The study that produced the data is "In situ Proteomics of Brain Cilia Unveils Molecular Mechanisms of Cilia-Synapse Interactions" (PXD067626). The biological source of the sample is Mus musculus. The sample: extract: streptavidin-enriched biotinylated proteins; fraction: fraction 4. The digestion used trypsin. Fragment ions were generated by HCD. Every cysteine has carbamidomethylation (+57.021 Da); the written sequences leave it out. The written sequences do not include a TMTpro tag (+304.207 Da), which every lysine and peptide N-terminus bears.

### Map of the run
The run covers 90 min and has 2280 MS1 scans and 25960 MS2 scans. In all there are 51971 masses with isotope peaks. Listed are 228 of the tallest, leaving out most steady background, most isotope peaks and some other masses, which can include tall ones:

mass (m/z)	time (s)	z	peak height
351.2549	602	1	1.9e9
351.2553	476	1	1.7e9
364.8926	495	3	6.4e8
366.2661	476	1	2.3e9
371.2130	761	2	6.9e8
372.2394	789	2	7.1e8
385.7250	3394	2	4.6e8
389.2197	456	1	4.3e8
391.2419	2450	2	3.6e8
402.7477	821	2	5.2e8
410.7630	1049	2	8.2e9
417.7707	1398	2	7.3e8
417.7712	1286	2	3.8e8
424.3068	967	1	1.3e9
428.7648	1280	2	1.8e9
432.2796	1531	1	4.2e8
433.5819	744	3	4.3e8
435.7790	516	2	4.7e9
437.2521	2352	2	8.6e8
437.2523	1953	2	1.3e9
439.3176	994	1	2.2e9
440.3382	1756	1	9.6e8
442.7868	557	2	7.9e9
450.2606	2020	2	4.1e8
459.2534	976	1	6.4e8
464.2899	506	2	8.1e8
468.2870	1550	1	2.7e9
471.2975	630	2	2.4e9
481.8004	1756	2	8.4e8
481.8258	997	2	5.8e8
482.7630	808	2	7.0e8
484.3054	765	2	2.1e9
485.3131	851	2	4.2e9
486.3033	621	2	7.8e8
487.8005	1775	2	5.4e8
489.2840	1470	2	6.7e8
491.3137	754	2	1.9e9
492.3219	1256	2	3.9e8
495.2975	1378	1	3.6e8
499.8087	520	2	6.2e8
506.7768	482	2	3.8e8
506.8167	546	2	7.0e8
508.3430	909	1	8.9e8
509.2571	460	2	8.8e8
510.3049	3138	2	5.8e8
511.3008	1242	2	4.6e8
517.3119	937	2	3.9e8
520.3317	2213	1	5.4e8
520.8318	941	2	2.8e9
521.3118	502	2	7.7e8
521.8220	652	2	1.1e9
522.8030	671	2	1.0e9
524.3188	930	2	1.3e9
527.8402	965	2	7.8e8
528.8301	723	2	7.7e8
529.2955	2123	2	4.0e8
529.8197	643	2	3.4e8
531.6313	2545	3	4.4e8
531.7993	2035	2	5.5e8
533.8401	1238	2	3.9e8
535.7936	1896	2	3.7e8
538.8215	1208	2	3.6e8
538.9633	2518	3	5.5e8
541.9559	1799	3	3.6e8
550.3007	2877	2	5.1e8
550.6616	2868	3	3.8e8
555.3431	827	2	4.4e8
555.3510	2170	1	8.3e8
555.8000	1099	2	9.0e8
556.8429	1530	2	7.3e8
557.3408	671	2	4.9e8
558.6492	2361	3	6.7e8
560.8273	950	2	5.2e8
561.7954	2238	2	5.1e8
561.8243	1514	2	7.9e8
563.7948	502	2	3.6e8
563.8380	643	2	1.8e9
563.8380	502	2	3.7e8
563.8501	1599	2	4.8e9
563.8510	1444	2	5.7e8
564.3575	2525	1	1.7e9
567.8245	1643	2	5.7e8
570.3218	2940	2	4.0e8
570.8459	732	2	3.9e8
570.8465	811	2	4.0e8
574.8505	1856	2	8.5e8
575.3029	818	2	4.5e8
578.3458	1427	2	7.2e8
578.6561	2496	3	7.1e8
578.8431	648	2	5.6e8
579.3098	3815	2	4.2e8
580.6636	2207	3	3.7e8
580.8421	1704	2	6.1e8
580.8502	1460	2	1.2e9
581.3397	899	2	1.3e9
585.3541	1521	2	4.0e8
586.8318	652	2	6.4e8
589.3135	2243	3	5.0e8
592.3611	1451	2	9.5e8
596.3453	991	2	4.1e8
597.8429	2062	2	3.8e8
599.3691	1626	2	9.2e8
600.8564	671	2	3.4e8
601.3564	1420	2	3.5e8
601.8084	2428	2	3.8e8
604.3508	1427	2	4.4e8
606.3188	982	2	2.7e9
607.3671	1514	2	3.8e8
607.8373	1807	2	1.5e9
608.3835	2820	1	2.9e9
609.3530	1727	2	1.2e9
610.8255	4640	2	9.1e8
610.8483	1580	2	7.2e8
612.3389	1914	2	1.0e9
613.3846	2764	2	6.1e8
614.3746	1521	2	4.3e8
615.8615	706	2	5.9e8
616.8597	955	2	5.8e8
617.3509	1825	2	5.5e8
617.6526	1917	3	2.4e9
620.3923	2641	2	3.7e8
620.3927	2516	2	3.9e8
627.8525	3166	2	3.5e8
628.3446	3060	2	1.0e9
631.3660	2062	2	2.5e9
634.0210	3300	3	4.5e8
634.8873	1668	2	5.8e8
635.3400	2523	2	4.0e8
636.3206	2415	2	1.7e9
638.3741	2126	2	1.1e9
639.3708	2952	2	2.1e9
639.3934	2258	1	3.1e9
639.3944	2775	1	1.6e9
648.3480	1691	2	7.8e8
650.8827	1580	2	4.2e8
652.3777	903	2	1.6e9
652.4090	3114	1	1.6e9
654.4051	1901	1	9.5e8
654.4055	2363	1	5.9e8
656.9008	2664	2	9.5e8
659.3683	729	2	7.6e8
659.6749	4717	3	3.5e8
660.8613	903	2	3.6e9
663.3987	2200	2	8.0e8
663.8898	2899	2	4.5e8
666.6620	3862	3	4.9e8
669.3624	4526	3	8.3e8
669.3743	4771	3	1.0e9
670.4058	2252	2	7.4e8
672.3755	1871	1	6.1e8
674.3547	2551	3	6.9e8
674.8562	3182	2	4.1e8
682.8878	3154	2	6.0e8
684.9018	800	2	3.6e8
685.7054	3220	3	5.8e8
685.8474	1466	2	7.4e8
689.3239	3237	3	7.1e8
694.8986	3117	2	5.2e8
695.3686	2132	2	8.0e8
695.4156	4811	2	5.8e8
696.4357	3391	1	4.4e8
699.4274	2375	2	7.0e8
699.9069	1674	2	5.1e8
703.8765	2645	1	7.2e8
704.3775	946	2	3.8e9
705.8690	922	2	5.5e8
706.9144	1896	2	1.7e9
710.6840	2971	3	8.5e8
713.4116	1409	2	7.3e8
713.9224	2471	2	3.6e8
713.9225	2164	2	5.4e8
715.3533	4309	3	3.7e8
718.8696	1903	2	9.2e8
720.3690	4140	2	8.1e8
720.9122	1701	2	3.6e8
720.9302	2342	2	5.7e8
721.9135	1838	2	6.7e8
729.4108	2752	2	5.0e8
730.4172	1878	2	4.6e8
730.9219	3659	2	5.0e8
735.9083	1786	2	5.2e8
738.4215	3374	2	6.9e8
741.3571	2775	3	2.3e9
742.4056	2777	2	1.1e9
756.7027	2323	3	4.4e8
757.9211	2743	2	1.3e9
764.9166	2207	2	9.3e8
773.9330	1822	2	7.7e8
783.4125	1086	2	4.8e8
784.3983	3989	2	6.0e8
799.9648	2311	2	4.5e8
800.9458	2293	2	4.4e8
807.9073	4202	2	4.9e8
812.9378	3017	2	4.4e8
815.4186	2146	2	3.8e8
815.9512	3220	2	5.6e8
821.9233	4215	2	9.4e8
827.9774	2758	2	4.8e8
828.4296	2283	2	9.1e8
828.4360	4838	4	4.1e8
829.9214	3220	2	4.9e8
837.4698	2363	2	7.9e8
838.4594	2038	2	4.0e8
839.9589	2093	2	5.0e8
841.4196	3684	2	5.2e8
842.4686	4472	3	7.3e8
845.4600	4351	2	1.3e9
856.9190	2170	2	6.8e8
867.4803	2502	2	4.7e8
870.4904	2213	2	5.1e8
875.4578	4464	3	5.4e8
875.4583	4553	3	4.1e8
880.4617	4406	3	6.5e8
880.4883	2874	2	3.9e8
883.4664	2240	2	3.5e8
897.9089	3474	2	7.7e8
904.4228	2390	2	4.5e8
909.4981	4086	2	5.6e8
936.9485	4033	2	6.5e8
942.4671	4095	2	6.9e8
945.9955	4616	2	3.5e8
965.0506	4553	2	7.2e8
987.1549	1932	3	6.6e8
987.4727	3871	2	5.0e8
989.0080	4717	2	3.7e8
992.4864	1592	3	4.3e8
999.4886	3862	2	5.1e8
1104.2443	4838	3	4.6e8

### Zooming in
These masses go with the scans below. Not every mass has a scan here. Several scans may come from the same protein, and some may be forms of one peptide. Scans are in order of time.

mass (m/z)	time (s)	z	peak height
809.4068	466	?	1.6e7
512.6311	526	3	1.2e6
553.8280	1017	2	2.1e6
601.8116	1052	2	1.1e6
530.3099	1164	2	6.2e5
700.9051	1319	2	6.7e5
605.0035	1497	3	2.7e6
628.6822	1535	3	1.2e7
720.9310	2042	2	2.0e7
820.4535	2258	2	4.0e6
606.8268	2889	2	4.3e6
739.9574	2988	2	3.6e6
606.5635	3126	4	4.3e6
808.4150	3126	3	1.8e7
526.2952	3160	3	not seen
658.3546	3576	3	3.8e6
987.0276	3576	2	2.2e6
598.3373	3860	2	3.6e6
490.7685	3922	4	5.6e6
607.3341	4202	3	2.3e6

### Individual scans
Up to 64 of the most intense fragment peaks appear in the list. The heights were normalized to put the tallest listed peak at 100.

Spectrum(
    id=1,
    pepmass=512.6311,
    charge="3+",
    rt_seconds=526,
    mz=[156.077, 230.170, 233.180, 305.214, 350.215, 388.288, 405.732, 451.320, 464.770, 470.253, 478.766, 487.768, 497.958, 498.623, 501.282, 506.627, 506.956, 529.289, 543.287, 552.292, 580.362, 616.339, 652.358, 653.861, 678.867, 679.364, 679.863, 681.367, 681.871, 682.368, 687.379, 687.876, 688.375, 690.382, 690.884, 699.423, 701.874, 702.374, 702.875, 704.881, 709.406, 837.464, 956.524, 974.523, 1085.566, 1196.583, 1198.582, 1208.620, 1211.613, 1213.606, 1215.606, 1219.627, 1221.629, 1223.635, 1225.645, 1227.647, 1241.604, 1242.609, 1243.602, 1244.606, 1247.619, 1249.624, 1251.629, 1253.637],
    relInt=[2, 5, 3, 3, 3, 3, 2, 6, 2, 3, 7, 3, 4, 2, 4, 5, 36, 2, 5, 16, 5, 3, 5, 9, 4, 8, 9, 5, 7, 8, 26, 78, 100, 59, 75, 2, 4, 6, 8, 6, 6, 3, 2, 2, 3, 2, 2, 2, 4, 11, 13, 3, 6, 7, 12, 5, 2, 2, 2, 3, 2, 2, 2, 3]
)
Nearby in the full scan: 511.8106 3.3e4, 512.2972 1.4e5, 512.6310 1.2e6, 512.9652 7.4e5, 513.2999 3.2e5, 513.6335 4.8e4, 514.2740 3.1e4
Labelled peaks:
305.214,tag ion
350.215,b3^2
405.732,b4-NH3^2
451.320,y1
470.253,b5-NH3^2
478.766,b5^2
487.768,y5^2
506.627,parent-H2O^3
506.956,parent-NH3^3
529.289,y6-H2O^2
543.287,b6^2
580.362,y2
699.423,b3
709.406,y3
837.464,y4
956.524,b5
974.523,y5
1085.566,b6
Top candidate: RTHQEEK
Confidence: 0.90
Lower-ranked matches: none

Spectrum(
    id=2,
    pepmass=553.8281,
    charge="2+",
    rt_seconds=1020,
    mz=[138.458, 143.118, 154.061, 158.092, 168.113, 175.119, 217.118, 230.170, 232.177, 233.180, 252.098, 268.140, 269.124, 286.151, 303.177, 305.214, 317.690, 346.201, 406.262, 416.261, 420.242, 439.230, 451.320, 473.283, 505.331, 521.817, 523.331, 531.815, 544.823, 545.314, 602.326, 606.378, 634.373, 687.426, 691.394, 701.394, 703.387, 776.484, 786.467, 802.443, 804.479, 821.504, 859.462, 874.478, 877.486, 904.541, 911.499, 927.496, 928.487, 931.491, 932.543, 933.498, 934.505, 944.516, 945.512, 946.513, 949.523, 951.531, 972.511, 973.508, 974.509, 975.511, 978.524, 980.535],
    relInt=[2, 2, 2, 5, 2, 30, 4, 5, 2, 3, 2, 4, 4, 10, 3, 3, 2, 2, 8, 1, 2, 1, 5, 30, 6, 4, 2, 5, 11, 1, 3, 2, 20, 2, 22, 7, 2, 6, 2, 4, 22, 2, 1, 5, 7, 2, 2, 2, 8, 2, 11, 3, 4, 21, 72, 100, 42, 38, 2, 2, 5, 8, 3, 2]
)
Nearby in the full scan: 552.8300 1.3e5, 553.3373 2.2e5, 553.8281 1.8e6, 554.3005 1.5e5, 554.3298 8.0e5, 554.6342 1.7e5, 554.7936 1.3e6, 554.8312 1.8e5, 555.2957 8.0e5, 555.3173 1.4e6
Labelled peaks:
158.092,y1-NH3
175.119,y1
286.151,y2-NH3
303.177,y2
305.214,tag ion
406.262,b1
416.261,y3
473.283,y4
505.331,b2
544.823,parent-H2O^2
545.314,parent-NH3^2
602.326,y5
606.378,a3
634.373,b3
691.394,b4
701.394,y6
776.484,a5
786.467,b5-H2O
804.479,b5
904.541,a6
932.543,b6
Top candidate: TVEGLQR
Confidence: 0.99
Lower-ranked matches: none

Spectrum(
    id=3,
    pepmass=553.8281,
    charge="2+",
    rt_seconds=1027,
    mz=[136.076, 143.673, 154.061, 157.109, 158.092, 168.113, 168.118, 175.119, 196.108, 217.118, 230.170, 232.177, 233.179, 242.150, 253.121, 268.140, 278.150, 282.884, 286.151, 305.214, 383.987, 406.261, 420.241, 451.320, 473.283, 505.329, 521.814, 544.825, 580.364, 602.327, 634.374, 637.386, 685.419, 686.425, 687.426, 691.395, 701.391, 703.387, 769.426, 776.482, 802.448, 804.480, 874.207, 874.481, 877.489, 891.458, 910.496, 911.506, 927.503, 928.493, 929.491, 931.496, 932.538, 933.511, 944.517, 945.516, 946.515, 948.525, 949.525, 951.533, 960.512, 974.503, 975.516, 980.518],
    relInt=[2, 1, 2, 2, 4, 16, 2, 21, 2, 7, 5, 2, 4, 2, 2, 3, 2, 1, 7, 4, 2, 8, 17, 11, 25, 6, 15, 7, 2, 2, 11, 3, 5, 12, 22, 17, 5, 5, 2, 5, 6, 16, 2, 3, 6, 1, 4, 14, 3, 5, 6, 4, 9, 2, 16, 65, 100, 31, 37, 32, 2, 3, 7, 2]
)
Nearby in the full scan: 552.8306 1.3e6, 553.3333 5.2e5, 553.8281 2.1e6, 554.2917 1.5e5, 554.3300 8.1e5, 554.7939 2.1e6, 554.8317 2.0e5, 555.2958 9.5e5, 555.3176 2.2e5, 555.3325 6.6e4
The same precursor as scan 2 and at about the same time. Shared peaks include that scan's b3, b4, b5, b6, y1, y4, y5 and y6.
Labelled peaks:
157.109,y1-H2O
158.092,y1-NH3
175.119,y1
286.151,y2-NH3
305.214,tag ion
406.261,b1
473.283,y4
505.329,b2
544.825,parent-H2O^2
602.327,y5
634.374,b3
691.395,b4
701.391,y6
776.482,a5
804.480,b5
932.538,b6
Top candidate: TVEGLQR
Confidence: 0.99
Lower-ranked matches: none

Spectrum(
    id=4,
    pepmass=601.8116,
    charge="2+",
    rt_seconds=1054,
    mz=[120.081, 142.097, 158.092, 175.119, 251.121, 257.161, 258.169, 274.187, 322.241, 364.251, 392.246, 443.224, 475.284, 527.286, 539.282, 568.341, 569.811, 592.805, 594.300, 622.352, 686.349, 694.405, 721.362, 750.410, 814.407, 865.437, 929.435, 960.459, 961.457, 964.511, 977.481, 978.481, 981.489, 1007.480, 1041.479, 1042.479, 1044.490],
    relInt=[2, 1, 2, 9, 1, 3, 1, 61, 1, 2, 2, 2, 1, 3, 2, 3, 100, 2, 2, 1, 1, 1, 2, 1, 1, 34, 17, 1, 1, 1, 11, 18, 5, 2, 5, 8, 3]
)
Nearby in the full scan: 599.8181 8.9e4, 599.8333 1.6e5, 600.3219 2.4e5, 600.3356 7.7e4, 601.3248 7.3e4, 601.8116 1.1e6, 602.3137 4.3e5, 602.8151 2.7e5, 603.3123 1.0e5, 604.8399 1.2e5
Labelled peaks:
120.081,imm. F
158.092,y1-NH3
175.119,y1
257.161,y2-NH3
274.187,y2
364.251,a1
392.246,b1
475.284,b2-CH4SO
539.282,b2
569.811,parent-CH4SO^2
592.805,parent-H2O^2
622.352,b3-CH4SO
686.349,b3
750.410,b4-CH4SO
814.407,b4
865.437,b5-CH4SO
929.435,b5
964.511,b6-CH4SO
Top candidate: SM[Oxidation]FQDVR
Confidence: 0.99
Lower-ranked matches: none

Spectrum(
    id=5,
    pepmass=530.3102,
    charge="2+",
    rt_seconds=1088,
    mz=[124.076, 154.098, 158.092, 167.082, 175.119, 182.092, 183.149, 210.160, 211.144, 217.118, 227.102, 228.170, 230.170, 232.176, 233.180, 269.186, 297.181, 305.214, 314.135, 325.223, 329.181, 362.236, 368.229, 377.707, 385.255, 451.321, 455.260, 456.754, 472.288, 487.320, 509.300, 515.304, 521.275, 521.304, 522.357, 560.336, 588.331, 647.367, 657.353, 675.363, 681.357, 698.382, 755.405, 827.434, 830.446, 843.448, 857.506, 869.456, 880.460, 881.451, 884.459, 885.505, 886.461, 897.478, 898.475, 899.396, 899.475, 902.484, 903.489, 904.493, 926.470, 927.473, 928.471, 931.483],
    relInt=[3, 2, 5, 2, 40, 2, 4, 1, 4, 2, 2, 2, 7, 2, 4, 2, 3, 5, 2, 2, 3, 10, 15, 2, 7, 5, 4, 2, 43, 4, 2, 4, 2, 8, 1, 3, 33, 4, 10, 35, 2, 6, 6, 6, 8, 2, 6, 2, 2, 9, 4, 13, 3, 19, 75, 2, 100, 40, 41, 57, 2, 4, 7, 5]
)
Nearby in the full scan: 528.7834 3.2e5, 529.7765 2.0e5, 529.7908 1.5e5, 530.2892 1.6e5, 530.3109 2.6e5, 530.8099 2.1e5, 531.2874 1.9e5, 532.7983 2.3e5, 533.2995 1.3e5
Labelled peaks:
158.092,y1-NH3
175.119,y1
305.214,tag ion
314.135,int PES
362.236,b1
368.229,y3-NH3
385.255,y3
455.260,y4-NH3
472.288,y4
521.304,parent-H2O^2
560.336,a3
588.331,b3
647.367,a4
657.353,b4-H2O
675.363,b4
681.357,y6-NH3
698.382,y6
857.506,a6
885.505,b6
Top candidate: GPESPLR
Confidence: 0.80
Lower-ranked matches: none

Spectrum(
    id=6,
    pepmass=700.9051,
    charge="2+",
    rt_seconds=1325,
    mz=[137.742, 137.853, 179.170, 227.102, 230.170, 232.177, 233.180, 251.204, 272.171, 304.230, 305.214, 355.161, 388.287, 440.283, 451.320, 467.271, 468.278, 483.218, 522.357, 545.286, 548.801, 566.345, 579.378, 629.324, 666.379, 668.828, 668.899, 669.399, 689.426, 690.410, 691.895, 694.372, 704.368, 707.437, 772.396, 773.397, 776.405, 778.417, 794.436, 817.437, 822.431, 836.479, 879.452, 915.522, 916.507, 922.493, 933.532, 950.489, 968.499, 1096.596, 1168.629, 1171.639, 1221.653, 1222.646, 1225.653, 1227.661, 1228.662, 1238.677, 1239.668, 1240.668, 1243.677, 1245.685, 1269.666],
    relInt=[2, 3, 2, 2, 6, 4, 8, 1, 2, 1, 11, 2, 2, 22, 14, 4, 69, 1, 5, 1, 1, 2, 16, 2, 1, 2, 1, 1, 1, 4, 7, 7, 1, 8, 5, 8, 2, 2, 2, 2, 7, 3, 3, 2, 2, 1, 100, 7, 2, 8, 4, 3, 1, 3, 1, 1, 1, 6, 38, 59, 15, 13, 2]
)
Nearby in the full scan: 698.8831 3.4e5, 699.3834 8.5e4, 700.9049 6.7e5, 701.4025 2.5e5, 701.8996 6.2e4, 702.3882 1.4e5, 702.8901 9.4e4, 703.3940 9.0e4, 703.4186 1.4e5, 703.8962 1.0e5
Labelled peaks:
227.102,int PE
305.214,tag ion
355.161,int PEQ
440.283,a1
451.320,y1
467.271,y6^2
468.278,b1
483.218,int PEQGA
522.357,y2
579.378,y3
666.379,a3
689.426,y4-H2O
690.410,y4-NH3
691.895,parent-H2O^2
694.372,b3
707.437,y4
794.436,a4
822.431,b4
836.479,y5
879.452,b5
915.522,y6-H2O
916.507,y6-NH3
922.493,a6
933.532,y6
950.489,b6
Top candidate: YPEQGAK
Confidence: 0.99
Lower-ranked matches: none

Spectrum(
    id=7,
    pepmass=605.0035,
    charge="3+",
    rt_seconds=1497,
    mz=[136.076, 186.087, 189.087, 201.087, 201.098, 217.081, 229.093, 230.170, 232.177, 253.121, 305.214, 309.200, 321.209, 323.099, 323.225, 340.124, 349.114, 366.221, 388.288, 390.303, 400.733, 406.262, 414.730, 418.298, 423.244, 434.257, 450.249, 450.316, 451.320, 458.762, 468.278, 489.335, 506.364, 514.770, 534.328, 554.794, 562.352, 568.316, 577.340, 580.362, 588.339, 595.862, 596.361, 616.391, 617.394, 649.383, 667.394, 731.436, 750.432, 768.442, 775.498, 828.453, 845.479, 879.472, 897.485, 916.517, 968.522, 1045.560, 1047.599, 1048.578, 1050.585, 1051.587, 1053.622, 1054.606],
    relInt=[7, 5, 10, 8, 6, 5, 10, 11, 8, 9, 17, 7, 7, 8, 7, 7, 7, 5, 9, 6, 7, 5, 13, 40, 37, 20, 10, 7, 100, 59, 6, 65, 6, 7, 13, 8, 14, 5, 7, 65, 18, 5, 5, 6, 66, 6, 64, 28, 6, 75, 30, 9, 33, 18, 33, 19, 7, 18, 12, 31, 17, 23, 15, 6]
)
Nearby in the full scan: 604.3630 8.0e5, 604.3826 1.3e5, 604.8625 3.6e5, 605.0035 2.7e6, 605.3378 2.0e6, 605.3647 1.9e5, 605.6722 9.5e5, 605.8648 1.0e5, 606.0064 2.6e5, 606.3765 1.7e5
Labelled peaks:
186.087,int NA
189.087,int TS
201.087,int AE
201.098,int NN-CO
217.081,int SE
229.093,int NN
305.214,tag ion
390.303,a1
418.298,b1
451.320,y1
489.335,b2
562.352,y2-H2O
580.362,y2
617.394,b3
649.383,y3-H2O
667.394,y3
731.436,b4
750.432,y4-H2O
768.442,y4
828.453,b5-NH3
845.479,b5
879.472,y5-H2O
897.485,y5
916.517,b6
968.522,y6
1045.560,b7
Top candidate: LAQNNAETSEK
Confidence: 0.99
Lower-ranked matches: none

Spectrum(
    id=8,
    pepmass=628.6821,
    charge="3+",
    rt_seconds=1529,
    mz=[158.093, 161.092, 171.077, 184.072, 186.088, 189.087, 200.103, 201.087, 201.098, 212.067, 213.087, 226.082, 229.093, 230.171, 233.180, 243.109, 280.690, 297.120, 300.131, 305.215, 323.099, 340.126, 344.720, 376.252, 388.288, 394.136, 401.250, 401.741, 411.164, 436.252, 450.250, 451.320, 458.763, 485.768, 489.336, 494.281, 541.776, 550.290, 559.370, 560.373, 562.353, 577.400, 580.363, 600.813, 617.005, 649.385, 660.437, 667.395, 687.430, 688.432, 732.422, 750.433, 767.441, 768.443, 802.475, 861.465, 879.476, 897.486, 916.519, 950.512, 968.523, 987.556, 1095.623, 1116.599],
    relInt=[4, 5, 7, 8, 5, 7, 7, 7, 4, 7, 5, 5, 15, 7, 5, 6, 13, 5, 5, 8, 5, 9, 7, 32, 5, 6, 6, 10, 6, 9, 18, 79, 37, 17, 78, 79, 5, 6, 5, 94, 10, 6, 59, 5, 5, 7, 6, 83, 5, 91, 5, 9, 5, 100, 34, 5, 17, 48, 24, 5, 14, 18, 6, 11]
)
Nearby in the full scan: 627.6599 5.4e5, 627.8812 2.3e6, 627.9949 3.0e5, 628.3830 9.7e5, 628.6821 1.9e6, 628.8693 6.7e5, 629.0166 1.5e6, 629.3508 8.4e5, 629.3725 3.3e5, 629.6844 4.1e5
Against scan 7, this peptide measures about 71.04 Da heavier. The peaks in common include scan 7's y1, y2, y3, y4, y5 and y6. Shifted by that mass: scan 7's b1 to 489.336 (b2 here), b2 to 560.373 (b3 here), b3 to 688.432 (b4 here), b4 to 802.475 (b5 here), b5 to 916.519 (b6 here).
Labelled peaks:
158.093,int NA-CO
161.092,int TS-CO
171.077,int TS-H2O
186.088,int NA
189.087,int TS
200.103,int AQ
201.087,int AE
201.098,int NN-CO
229.093,int NN
243.109,int QN
300.131,int NNA
305.215,tag ion
376.252,b1
451.320,y1
489.336,b2
560.373,b3
562.353,y2-H2O
580.363,y2
649.385,y3-H2O
660.437,a4
667.395,y3
688.432,b4
750.433,y4-H2O
768.443,y4
802.475,b5
879.476,y5-H2O
897.486,y5
916.519,b6
950.512,y6-H2O
968.523,y6
987.556,b7
1116.599,b8
Top candidate: ALAQNNAETSEK
Confidence: 0.99
Lower-ranked matches: none

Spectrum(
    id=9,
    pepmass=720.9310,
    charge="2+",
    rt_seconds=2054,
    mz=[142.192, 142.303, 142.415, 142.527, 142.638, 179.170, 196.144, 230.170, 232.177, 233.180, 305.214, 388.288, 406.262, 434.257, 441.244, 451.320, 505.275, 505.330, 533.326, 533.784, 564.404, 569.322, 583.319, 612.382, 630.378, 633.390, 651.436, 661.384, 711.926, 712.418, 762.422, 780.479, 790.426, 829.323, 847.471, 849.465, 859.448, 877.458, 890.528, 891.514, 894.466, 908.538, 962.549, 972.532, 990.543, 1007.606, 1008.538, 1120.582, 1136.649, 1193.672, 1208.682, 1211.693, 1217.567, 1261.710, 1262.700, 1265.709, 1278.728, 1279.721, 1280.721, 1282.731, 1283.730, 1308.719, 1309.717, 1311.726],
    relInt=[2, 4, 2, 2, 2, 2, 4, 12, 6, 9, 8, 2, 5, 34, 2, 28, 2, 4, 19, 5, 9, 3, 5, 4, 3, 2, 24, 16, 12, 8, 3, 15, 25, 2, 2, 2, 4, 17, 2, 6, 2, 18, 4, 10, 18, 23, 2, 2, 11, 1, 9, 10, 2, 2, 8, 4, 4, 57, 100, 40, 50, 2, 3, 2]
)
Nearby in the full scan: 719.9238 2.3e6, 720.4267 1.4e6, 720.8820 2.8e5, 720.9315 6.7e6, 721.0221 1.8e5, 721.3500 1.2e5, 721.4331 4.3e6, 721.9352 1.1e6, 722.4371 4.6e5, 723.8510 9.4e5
Labelled peaks:
305.214,tag ion
406.262,a1
434.257,b1
451.320,y1
505.330,a2
533.326,b2
564.404,y2
633.390,a3
651.436,y3
661.384,b3
711.926,parent-H2O^2
712.418,parent-NH3^2
780.479,y4
790.426,b4
849.465,a5
859.448,b5-H2O
877.458,b5
890.528,y5-H2O
891.514,y5-NH3
908.538,y5
962.549,a6
972.532,b6-H2O
990.543,b6
1007.606,y6
Top candidate: EVQESLK
Confidence: 0.99
Lower-ranked matches: none

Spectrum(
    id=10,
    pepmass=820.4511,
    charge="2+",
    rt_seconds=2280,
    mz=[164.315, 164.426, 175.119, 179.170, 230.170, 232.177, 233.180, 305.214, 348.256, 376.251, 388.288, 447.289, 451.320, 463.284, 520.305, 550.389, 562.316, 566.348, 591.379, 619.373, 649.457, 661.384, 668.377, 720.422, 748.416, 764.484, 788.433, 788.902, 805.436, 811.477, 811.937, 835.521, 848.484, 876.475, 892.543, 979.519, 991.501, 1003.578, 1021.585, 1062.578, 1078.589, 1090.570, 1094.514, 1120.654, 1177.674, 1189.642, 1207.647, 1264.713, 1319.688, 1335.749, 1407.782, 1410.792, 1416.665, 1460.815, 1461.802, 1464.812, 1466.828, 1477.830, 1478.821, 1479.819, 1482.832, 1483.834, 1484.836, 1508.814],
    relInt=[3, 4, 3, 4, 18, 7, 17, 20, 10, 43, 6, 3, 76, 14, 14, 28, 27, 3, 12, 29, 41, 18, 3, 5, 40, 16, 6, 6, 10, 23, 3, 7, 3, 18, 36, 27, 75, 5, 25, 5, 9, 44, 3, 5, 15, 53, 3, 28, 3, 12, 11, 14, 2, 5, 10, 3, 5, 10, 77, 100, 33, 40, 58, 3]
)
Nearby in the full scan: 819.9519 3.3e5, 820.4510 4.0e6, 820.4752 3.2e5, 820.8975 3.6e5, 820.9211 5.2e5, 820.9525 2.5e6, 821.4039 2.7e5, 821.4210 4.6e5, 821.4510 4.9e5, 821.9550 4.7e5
Labelled peaks:
305.214,tag ion
348.256,a1
376.251,b1
447.289,b2
451.320,y1
562.316,b3
566.348,y2
661.384,b4
811.937,parent-NH3^2
979.519,y6
1078.589,y7
Top candidate: AADVPANMDK
Confidence: 0.99
Lower-ranked matches: none

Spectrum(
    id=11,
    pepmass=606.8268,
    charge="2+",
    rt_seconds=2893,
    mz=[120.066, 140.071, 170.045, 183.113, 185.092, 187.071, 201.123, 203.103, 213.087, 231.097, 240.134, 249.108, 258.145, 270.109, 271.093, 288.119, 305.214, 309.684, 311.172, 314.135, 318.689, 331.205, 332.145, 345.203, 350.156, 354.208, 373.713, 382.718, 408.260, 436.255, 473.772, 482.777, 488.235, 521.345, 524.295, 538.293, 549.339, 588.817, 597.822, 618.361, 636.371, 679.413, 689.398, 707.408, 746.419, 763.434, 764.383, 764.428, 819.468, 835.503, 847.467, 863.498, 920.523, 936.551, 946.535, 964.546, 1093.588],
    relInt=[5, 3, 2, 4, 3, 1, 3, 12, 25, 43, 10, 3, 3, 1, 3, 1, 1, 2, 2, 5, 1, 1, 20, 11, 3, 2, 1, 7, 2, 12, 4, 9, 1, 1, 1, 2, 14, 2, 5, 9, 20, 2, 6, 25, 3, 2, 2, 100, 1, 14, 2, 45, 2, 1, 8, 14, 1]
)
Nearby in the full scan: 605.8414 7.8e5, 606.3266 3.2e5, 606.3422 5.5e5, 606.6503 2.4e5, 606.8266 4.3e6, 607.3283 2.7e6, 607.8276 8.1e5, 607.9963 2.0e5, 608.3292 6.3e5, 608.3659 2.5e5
Labelled peaks:
120.066,y1
183.113,int LS-H2O
201.123,int LS
231.097,y2-H2O
240.134,int GVT-H2O
249.108,y2
258.145,int GVT
305.214,tag ion
332.145,y3-H2O
350.156,y3
408.260,a1
436.255,b1
488.235,y5-H2O
521.345,a2
549.339,b2
597.822,parent-H2O^2
618.361,b3-H2O
636.371,b3
679.413,a4
689.398,b4-H2O
707.408,b4
746.419,b5-H2O
764.428,b5
835.503,a6
863.498,b6
936.551,a7
946.535,b7-H2O
964.546,b7
1093.588,b8
Top candidate: MLSAGVTET
Confidence: 0.99
Lower-ranked matches: none

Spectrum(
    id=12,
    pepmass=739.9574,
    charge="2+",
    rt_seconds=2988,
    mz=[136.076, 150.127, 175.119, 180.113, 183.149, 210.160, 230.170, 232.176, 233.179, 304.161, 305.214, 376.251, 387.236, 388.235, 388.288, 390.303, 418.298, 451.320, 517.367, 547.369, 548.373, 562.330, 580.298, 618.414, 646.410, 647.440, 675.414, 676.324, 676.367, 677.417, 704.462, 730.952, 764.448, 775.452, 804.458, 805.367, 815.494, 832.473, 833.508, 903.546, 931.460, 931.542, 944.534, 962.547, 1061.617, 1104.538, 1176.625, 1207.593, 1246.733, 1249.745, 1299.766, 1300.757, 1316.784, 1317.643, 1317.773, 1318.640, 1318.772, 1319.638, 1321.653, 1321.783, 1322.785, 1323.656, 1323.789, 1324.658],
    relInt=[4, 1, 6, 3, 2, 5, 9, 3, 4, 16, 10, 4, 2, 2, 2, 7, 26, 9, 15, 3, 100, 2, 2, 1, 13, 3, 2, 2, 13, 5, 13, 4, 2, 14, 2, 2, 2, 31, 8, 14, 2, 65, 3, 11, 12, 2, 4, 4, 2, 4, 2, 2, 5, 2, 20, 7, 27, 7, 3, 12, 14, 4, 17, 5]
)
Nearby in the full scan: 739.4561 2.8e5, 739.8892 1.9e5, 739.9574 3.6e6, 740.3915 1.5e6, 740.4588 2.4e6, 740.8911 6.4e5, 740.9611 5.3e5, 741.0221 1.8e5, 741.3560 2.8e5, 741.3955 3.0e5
Labelled peaks:
305.214,tag ion
390.303,a1
418.298,b1
451.320,y1
517.367,b2
548.373,y2
618.414,a3
646.410,b3
647.440,y3
704.462,y4
730.952,parent-H2O^2
775.452,b4
815.494,y5-H2O
832.473,b5
833.508,y5
903.546,a6
931.542,b6
944.534,y6-H2O
962.547,y6
1061.617,y7
Top candidate: LVEEGVPK
Confidence: 0.99
Lower-ranked matches: none

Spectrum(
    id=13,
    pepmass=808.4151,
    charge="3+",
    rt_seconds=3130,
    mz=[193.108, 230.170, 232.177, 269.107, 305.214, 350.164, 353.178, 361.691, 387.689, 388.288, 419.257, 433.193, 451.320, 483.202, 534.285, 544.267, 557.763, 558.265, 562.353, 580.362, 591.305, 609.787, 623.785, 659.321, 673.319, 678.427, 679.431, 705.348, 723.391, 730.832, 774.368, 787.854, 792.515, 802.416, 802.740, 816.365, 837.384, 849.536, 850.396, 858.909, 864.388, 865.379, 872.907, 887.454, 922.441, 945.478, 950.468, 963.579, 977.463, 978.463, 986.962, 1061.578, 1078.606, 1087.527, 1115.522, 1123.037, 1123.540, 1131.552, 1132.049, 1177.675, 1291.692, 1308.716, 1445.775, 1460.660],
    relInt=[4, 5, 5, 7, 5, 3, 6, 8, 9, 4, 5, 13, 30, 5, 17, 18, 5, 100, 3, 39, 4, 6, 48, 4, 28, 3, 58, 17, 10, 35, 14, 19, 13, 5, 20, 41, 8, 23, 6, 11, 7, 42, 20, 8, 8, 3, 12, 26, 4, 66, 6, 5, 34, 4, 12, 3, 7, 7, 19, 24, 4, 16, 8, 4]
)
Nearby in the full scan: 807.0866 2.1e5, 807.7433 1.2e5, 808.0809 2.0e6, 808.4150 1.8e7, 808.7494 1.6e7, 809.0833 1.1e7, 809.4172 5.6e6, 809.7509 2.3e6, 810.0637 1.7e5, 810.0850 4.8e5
Labelled peaks:
269.107,int HM
305.214,tag ion
419.257,b1
451.320,y1
483.202,int HMVD
534.285,b2
558.265,b7^2
562.353,y2-H2O
580.362,y2
591.305,b3
623.785,b8^2
673.319,b9^2
679.431,y3
705.348,b4
723.391,y10^2
730.832,b10^2
787.854,b11^2
792.515,y4
802.416,parent-H2O^3
802.740,parent-NH3^3
816.365,b12^2
837.384,a5
849.536,y5
864.388,b13-NH3^2
865.379,b5
872.907,b13^2
922.441,b14^2
945.478,y14^2
950.468,a6
963.579,y6
978.463,b6
986.962,b15^2
1061.578,y7-NH3
1078.606,y7
1087.527,a7
1115.522,b7
1177.675,y8
1291.692,y9-NH3
1308.716,y9
1445.775,y10
1460.660,b10
Top candidate: NDGNCIHMVDNGIVEK
Confidence: 0.99
Lower-ranked matches: none

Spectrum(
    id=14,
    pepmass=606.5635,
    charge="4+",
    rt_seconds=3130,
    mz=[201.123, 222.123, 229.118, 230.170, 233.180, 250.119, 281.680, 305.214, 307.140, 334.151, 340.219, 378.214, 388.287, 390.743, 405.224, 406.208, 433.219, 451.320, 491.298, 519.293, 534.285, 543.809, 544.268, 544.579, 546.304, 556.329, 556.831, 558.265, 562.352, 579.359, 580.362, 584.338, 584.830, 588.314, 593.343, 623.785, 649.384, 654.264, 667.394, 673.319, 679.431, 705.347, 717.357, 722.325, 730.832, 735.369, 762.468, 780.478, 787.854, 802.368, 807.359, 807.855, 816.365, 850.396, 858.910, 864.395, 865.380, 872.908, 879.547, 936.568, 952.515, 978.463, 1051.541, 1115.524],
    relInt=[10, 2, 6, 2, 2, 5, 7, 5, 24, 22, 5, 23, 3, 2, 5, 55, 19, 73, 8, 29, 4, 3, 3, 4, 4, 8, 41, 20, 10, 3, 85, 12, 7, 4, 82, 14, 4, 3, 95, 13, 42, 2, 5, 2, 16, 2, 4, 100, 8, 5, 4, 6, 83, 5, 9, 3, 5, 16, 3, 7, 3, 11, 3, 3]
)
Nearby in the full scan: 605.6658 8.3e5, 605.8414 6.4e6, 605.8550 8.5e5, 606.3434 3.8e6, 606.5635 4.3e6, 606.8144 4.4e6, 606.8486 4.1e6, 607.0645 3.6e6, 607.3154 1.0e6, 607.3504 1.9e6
Same neutral mass as scan 13, at another charge and at about the same time. The peaks in common include scan 13's b9^2, b10^2, b11^2, b12^2, b13^2, y1, y2 and y3.
Labelled peaks:
201.123,int VE-CO
229.118,int VE
281.680,y2-H2O^2
305.214,tag ion
340.219,y3^2
451.320,y1
534.285,b2
558.265,b7^2
562.352,y2-H2O
580.362,y2
623.785,b8^2
673.319,b9^2
679.431,y3
705.347,b4
722.325,b10-NH3^2
730.832,b10^2
787.854,b11^2
807.359,b12-H2O^2
807.855,b12-NH3^2
816.365,b12^2
864.395,b13-NH3^2
865.380,b5
872.908,b13^2
978.463,b6
1115.524,b7
Top candidate: NDGNCIHMVDNGIVEK
Confidence: 0.99
Lower-ranked matches: none

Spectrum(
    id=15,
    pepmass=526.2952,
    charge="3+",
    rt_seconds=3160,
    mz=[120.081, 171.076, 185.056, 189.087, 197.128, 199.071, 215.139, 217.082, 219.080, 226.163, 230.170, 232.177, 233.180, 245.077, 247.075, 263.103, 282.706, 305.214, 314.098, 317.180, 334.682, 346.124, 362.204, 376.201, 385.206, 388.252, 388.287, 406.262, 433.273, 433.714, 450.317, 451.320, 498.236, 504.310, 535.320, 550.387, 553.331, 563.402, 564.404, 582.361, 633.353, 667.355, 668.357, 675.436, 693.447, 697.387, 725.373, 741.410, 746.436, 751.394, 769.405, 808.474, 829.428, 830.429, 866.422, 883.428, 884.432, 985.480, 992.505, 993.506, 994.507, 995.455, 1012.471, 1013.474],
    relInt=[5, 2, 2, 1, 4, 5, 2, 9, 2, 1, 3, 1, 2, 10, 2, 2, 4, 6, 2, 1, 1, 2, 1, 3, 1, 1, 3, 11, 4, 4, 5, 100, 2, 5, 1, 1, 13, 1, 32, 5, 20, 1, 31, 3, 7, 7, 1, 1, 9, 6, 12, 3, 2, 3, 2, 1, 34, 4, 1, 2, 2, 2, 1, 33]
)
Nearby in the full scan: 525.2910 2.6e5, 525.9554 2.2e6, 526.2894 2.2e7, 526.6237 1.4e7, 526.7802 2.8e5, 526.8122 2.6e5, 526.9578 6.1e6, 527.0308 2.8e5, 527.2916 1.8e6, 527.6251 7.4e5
Labelled peaks:
120.081,imm. F
189.087,int DT-CO
199.071,int DT-H2O
217.082,int DT
226.163,y1^2
245.077,int DE
263.103,int FD
282.706,y2^2
305.214,tag ion
346.124,int TDE
406.262,b1
451.320,y1
535.320,b2-H2O
553.331,b2
564.404,y2
668.357,b3
675.436,y3-H2O
693.447,y3
741.410,a4
751.394,b4-H2O
769.405,b4
808.474,y4
866.422,b5-H2O
884.432,b5
985.480,a6
995.455,b6-H2O
1013.474,b6
Top candidate: TFDTDELK
Confidence: 0.99
Lower-ranked matches: none
Probable second peptide in the scan: QAEIMDMK (3+), giving b2 504.310, y2 582.361, b3 633.353, y3 697.387, b4 746.436, b6 992.505

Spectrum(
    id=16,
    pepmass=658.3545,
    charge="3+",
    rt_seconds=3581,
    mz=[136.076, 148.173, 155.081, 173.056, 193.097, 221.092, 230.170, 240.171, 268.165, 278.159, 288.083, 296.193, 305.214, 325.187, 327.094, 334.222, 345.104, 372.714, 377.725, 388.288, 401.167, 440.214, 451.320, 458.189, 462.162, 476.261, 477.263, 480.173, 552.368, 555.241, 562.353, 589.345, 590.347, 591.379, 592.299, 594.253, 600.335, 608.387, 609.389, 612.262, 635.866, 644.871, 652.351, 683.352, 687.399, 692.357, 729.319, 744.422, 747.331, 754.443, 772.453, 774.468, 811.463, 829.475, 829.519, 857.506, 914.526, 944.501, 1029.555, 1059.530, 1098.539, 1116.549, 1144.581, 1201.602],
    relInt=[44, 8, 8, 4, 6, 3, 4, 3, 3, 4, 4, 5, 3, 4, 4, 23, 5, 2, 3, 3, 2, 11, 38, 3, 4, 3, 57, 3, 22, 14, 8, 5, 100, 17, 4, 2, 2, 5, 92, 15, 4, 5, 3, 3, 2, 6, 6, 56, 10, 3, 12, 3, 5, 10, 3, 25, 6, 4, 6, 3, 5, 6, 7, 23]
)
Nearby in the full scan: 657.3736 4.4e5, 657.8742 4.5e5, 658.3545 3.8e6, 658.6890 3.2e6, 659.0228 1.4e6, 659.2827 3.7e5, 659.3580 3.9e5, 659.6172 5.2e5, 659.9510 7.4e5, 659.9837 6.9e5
Labelled peaks:
136.076,imm. Y
155.081,int PG
173.056,int GD
193.097,int GY-CO
221.092,int GY
268.165,int IPG
288.083,int GDD
296.193,y3-H2O^2
305.214,tag ion
325.187,int PGLG
345.104,int GDDG
377.725,y4-H2O^2
401.167,int LGDD
440.214,int PGLGD
451.320,y1
477.263,b2
552.368,y2
555.241,int PGLGDD
562.353,a3
590.347,b3
591.379,y3-H2O
609.389,y3
652.351,parent-H2O^3
683.352,y11-H2O^2
687.399,b4
692.357,y11^2
744.422,b5
754.443,y4-H2O
772.453,y4
811.463,y5-H2O
829.475,y5
857.506,b6
914.526,b7
944.501,y6
1029.555,b8
1059.530,y7
1098.539,y8-H2O
1116.549,y8
1144.581,b9
1201.602,b10
Top candidate: GDIPGLGDDGYGTK
Confidence: 0.99
Lower-ranked matches: none

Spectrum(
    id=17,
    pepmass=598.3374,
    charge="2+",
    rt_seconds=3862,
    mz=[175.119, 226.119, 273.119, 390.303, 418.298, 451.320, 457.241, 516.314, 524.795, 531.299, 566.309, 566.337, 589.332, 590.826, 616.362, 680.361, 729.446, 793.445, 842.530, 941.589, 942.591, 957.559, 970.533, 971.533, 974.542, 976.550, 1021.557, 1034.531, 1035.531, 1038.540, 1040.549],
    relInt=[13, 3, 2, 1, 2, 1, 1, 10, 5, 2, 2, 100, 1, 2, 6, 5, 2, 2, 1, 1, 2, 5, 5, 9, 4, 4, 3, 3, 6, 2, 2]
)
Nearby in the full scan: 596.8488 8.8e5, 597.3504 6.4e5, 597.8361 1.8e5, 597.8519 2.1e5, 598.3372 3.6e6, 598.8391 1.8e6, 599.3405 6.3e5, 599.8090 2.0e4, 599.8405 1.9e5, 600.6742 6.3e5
Labelled peaks:
175.119,y1
273.119,y2-NH3
390.303,a1
418.298,b1
516.314,y4
566.337,parent-CH4SO^2
589.332,parent-H2O^2
616.362,b3-CH4SO
680.361,b3
729.446,b4-CH4SO
793.445,b4
842.530,b5-CH4SO
957.559,b6-CH4SO
1021.557,b6
Top candidate: LM[Oxidation]DLLDR
Confidence: 0.98
Lower-ranked matches: none

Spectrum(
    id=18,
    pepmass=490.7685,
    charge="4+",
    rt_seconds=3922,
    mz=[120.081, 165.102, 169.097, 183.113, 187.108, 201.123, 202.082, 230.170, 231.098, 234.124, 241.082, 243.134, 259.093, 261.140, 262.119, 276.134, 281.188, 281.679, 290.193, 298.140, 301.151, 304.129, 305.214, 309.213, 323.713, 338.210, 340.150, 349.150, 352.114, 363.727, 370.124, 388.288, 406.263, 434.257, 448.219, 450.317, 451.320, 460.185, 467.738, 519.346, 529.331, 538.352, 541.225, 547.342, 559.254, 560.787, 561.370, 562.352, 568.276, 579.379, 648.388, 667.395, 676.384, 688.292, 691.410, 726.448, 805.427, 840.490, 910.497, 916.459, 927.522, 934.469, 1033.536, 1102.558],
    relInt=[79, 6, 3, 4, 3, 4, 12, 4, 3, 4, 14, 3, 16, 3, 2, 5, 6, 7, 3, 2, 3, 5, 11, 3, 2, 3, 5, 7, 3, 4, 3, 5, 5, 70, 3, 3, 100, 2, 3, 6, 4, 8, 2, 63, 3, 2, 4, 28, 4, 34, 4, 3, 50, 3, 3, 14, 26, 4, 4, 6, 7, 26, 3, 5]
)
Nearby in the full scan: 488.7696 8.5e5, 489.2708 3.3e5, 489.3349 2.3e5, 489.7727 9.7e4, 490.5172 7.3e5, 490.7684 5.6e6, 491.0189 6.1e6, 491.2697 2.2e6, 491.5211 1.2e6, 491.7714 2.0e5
Labelled peaks:
120.081,imm. F
169.097,int VS-H2O
187.108,int VS
202.082,int SN
231.098,int EE-CO
234.124,int NF-CO
241.082,int EE-H2O
243.134,int LE
259.093,int EE
262.119,int NF
276.134,int FQ
281.679,y2-NH3^2
290.193,y2^2
301.151,int VSN
305.214,tag ion
349.150,int SNF
363.727,y3^2
406.263,a1
434.257,b1
448.219,int VSNF
451.320,y1
519.346,a2
529.331,b2-H2O
547.342,b2
561.370,y2-H2O
562.352,y2-NH3
579.379,y2
648.388,a3
676.384,b3
726.448,y3
805.427,b4
840.490,y4
910.497,y5-NH3
916.459,b5-H2O
927.522,y5
934.469,b5
1033.536,b6
1102.558,b7-H2O
Top candidate: ELEEEVSNFQK
Confidence: 0.99
Lower-ranked matches: none

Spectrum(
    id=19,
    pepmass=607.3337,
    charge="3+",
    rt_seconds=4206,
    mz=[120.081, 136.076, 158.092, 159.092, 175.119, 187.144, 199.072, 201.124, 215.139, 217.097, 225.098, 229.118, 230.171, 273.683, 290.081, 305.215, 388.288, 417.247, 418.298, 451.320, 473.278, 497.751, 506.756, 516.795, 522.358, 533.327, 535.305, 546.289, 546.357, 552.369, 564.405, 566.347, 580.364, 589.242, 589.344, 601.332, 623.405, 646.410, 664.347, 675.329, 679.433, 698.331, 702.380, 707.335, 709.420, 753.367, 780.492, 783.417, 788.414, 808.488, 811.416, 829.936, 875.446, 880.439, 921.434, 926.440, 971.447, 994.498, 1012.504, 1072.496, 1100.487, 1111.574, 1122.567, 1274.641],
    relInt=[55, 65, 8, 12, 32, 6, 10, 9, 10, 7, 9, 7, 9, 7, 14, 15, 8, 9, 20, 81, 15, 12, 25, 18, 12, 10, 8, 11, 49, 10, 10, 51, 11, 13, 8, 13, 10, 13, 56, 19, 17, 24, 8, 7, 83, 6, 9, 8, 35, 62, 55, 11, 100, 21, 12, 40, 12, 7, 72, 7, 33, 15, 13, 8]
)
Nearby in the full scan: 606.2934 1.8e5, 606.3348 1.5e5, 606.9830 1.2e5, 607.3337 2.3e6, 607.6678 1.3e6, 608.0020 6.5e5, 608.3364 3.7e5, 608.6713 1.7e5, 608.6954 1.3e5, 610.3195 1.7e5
Labelled peaks:
136.076,imm. Y
158.092,y1-NH3
175.119,y1
201.124,int SL
225.098,int HS
305.215,tag ion
417.247,y3
418.298,b1
473.278,b5^2
497.751,y8-H2O^2
506.756,y8^2
516.795,b6^2
546.289,y4
546.357,b2
601.332,parent-H2O^3
675.329,y5
702.380,b9^2
709.420,b3
780.492,a4
788.414,y6
808.488,b4
875.446,y7
994.498,y8-H2O
1012.504,y8
1111.574,y9
1274.641,y10
Top candidate: IQYVHSLEELER
Confidence: 0.99
Lower-ranked matches: none

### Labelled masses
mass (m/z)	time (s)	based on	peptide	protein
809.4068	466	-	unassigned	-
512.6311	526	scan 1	RTHQEEK	Septin11
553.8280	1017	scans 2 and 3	TVEGLQR	Jmy
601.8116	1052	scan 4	SM[Oxidation]FQDVR	Nt5c2
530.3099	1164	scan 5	GPESPLR (uncertain)	Jmy, if the peptide is right
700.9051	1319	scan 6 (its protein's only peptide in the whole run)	YPEQGAK	Unc80 (rests on one peptide)
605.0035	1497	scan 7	LAQNNAETSEK	Rap1gds1
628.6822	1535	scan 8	ALAQNNAETSEK	Rap1gds1
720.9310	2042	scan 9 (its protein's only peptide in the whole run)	EVQESLK	Smyd3 (rests on one peptide)
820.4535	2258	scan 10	AADVPANMDK	Nt5c2
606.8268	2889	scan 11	MLSAGVTET	Rap1gds1
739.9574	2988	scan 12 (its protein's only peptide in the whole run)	LVEEGVPK	Slc33a1 (rests on one peptide)
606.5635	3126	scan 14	NDGNCIHMVDNGIVEK	Rap1gds1
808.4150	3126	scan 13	NDGNCIHMVDNGIVEK	Rap1gds1
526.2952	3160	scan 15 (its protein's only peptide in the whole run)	TFDTDELK	Rtl8b (rests on one peptide)
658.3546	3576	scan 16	GDIPGLGDDGYGTK	Dlg2
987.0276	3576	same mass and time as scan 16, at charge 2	GDIPGLGDDGYGTK	Dlg2
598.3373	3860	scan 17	LM[Oxidation]DLLDR	Rap1gds1
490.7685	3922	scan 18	ELEEEVSNFQK	Septin11
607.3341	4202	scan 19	IQYVHSLEELER	Atcay

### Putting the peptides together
- Scans 1 and 18: 2 peptides of Septin-11 (Septin11, Q8C1B7). These scans cover residues 372-378 and 387-397 of its 431 residues.
- Scans 4 and 10: 2 peptides of Cytosolic purine 5'-nucleotidase (Nt5c2, Q3V1L4). These scans cover residues 12-21 and 196-202 of its 560 residues.
- Scans 7, 8, 11, 13, 14 and 17: 5 peptides of Rap1 GTPase-GDP dissociation stimulator 1 (Rap1gds1, E9Q912). These scans cover residues 33-44, 346-368 and 398-406 of its 607 residues.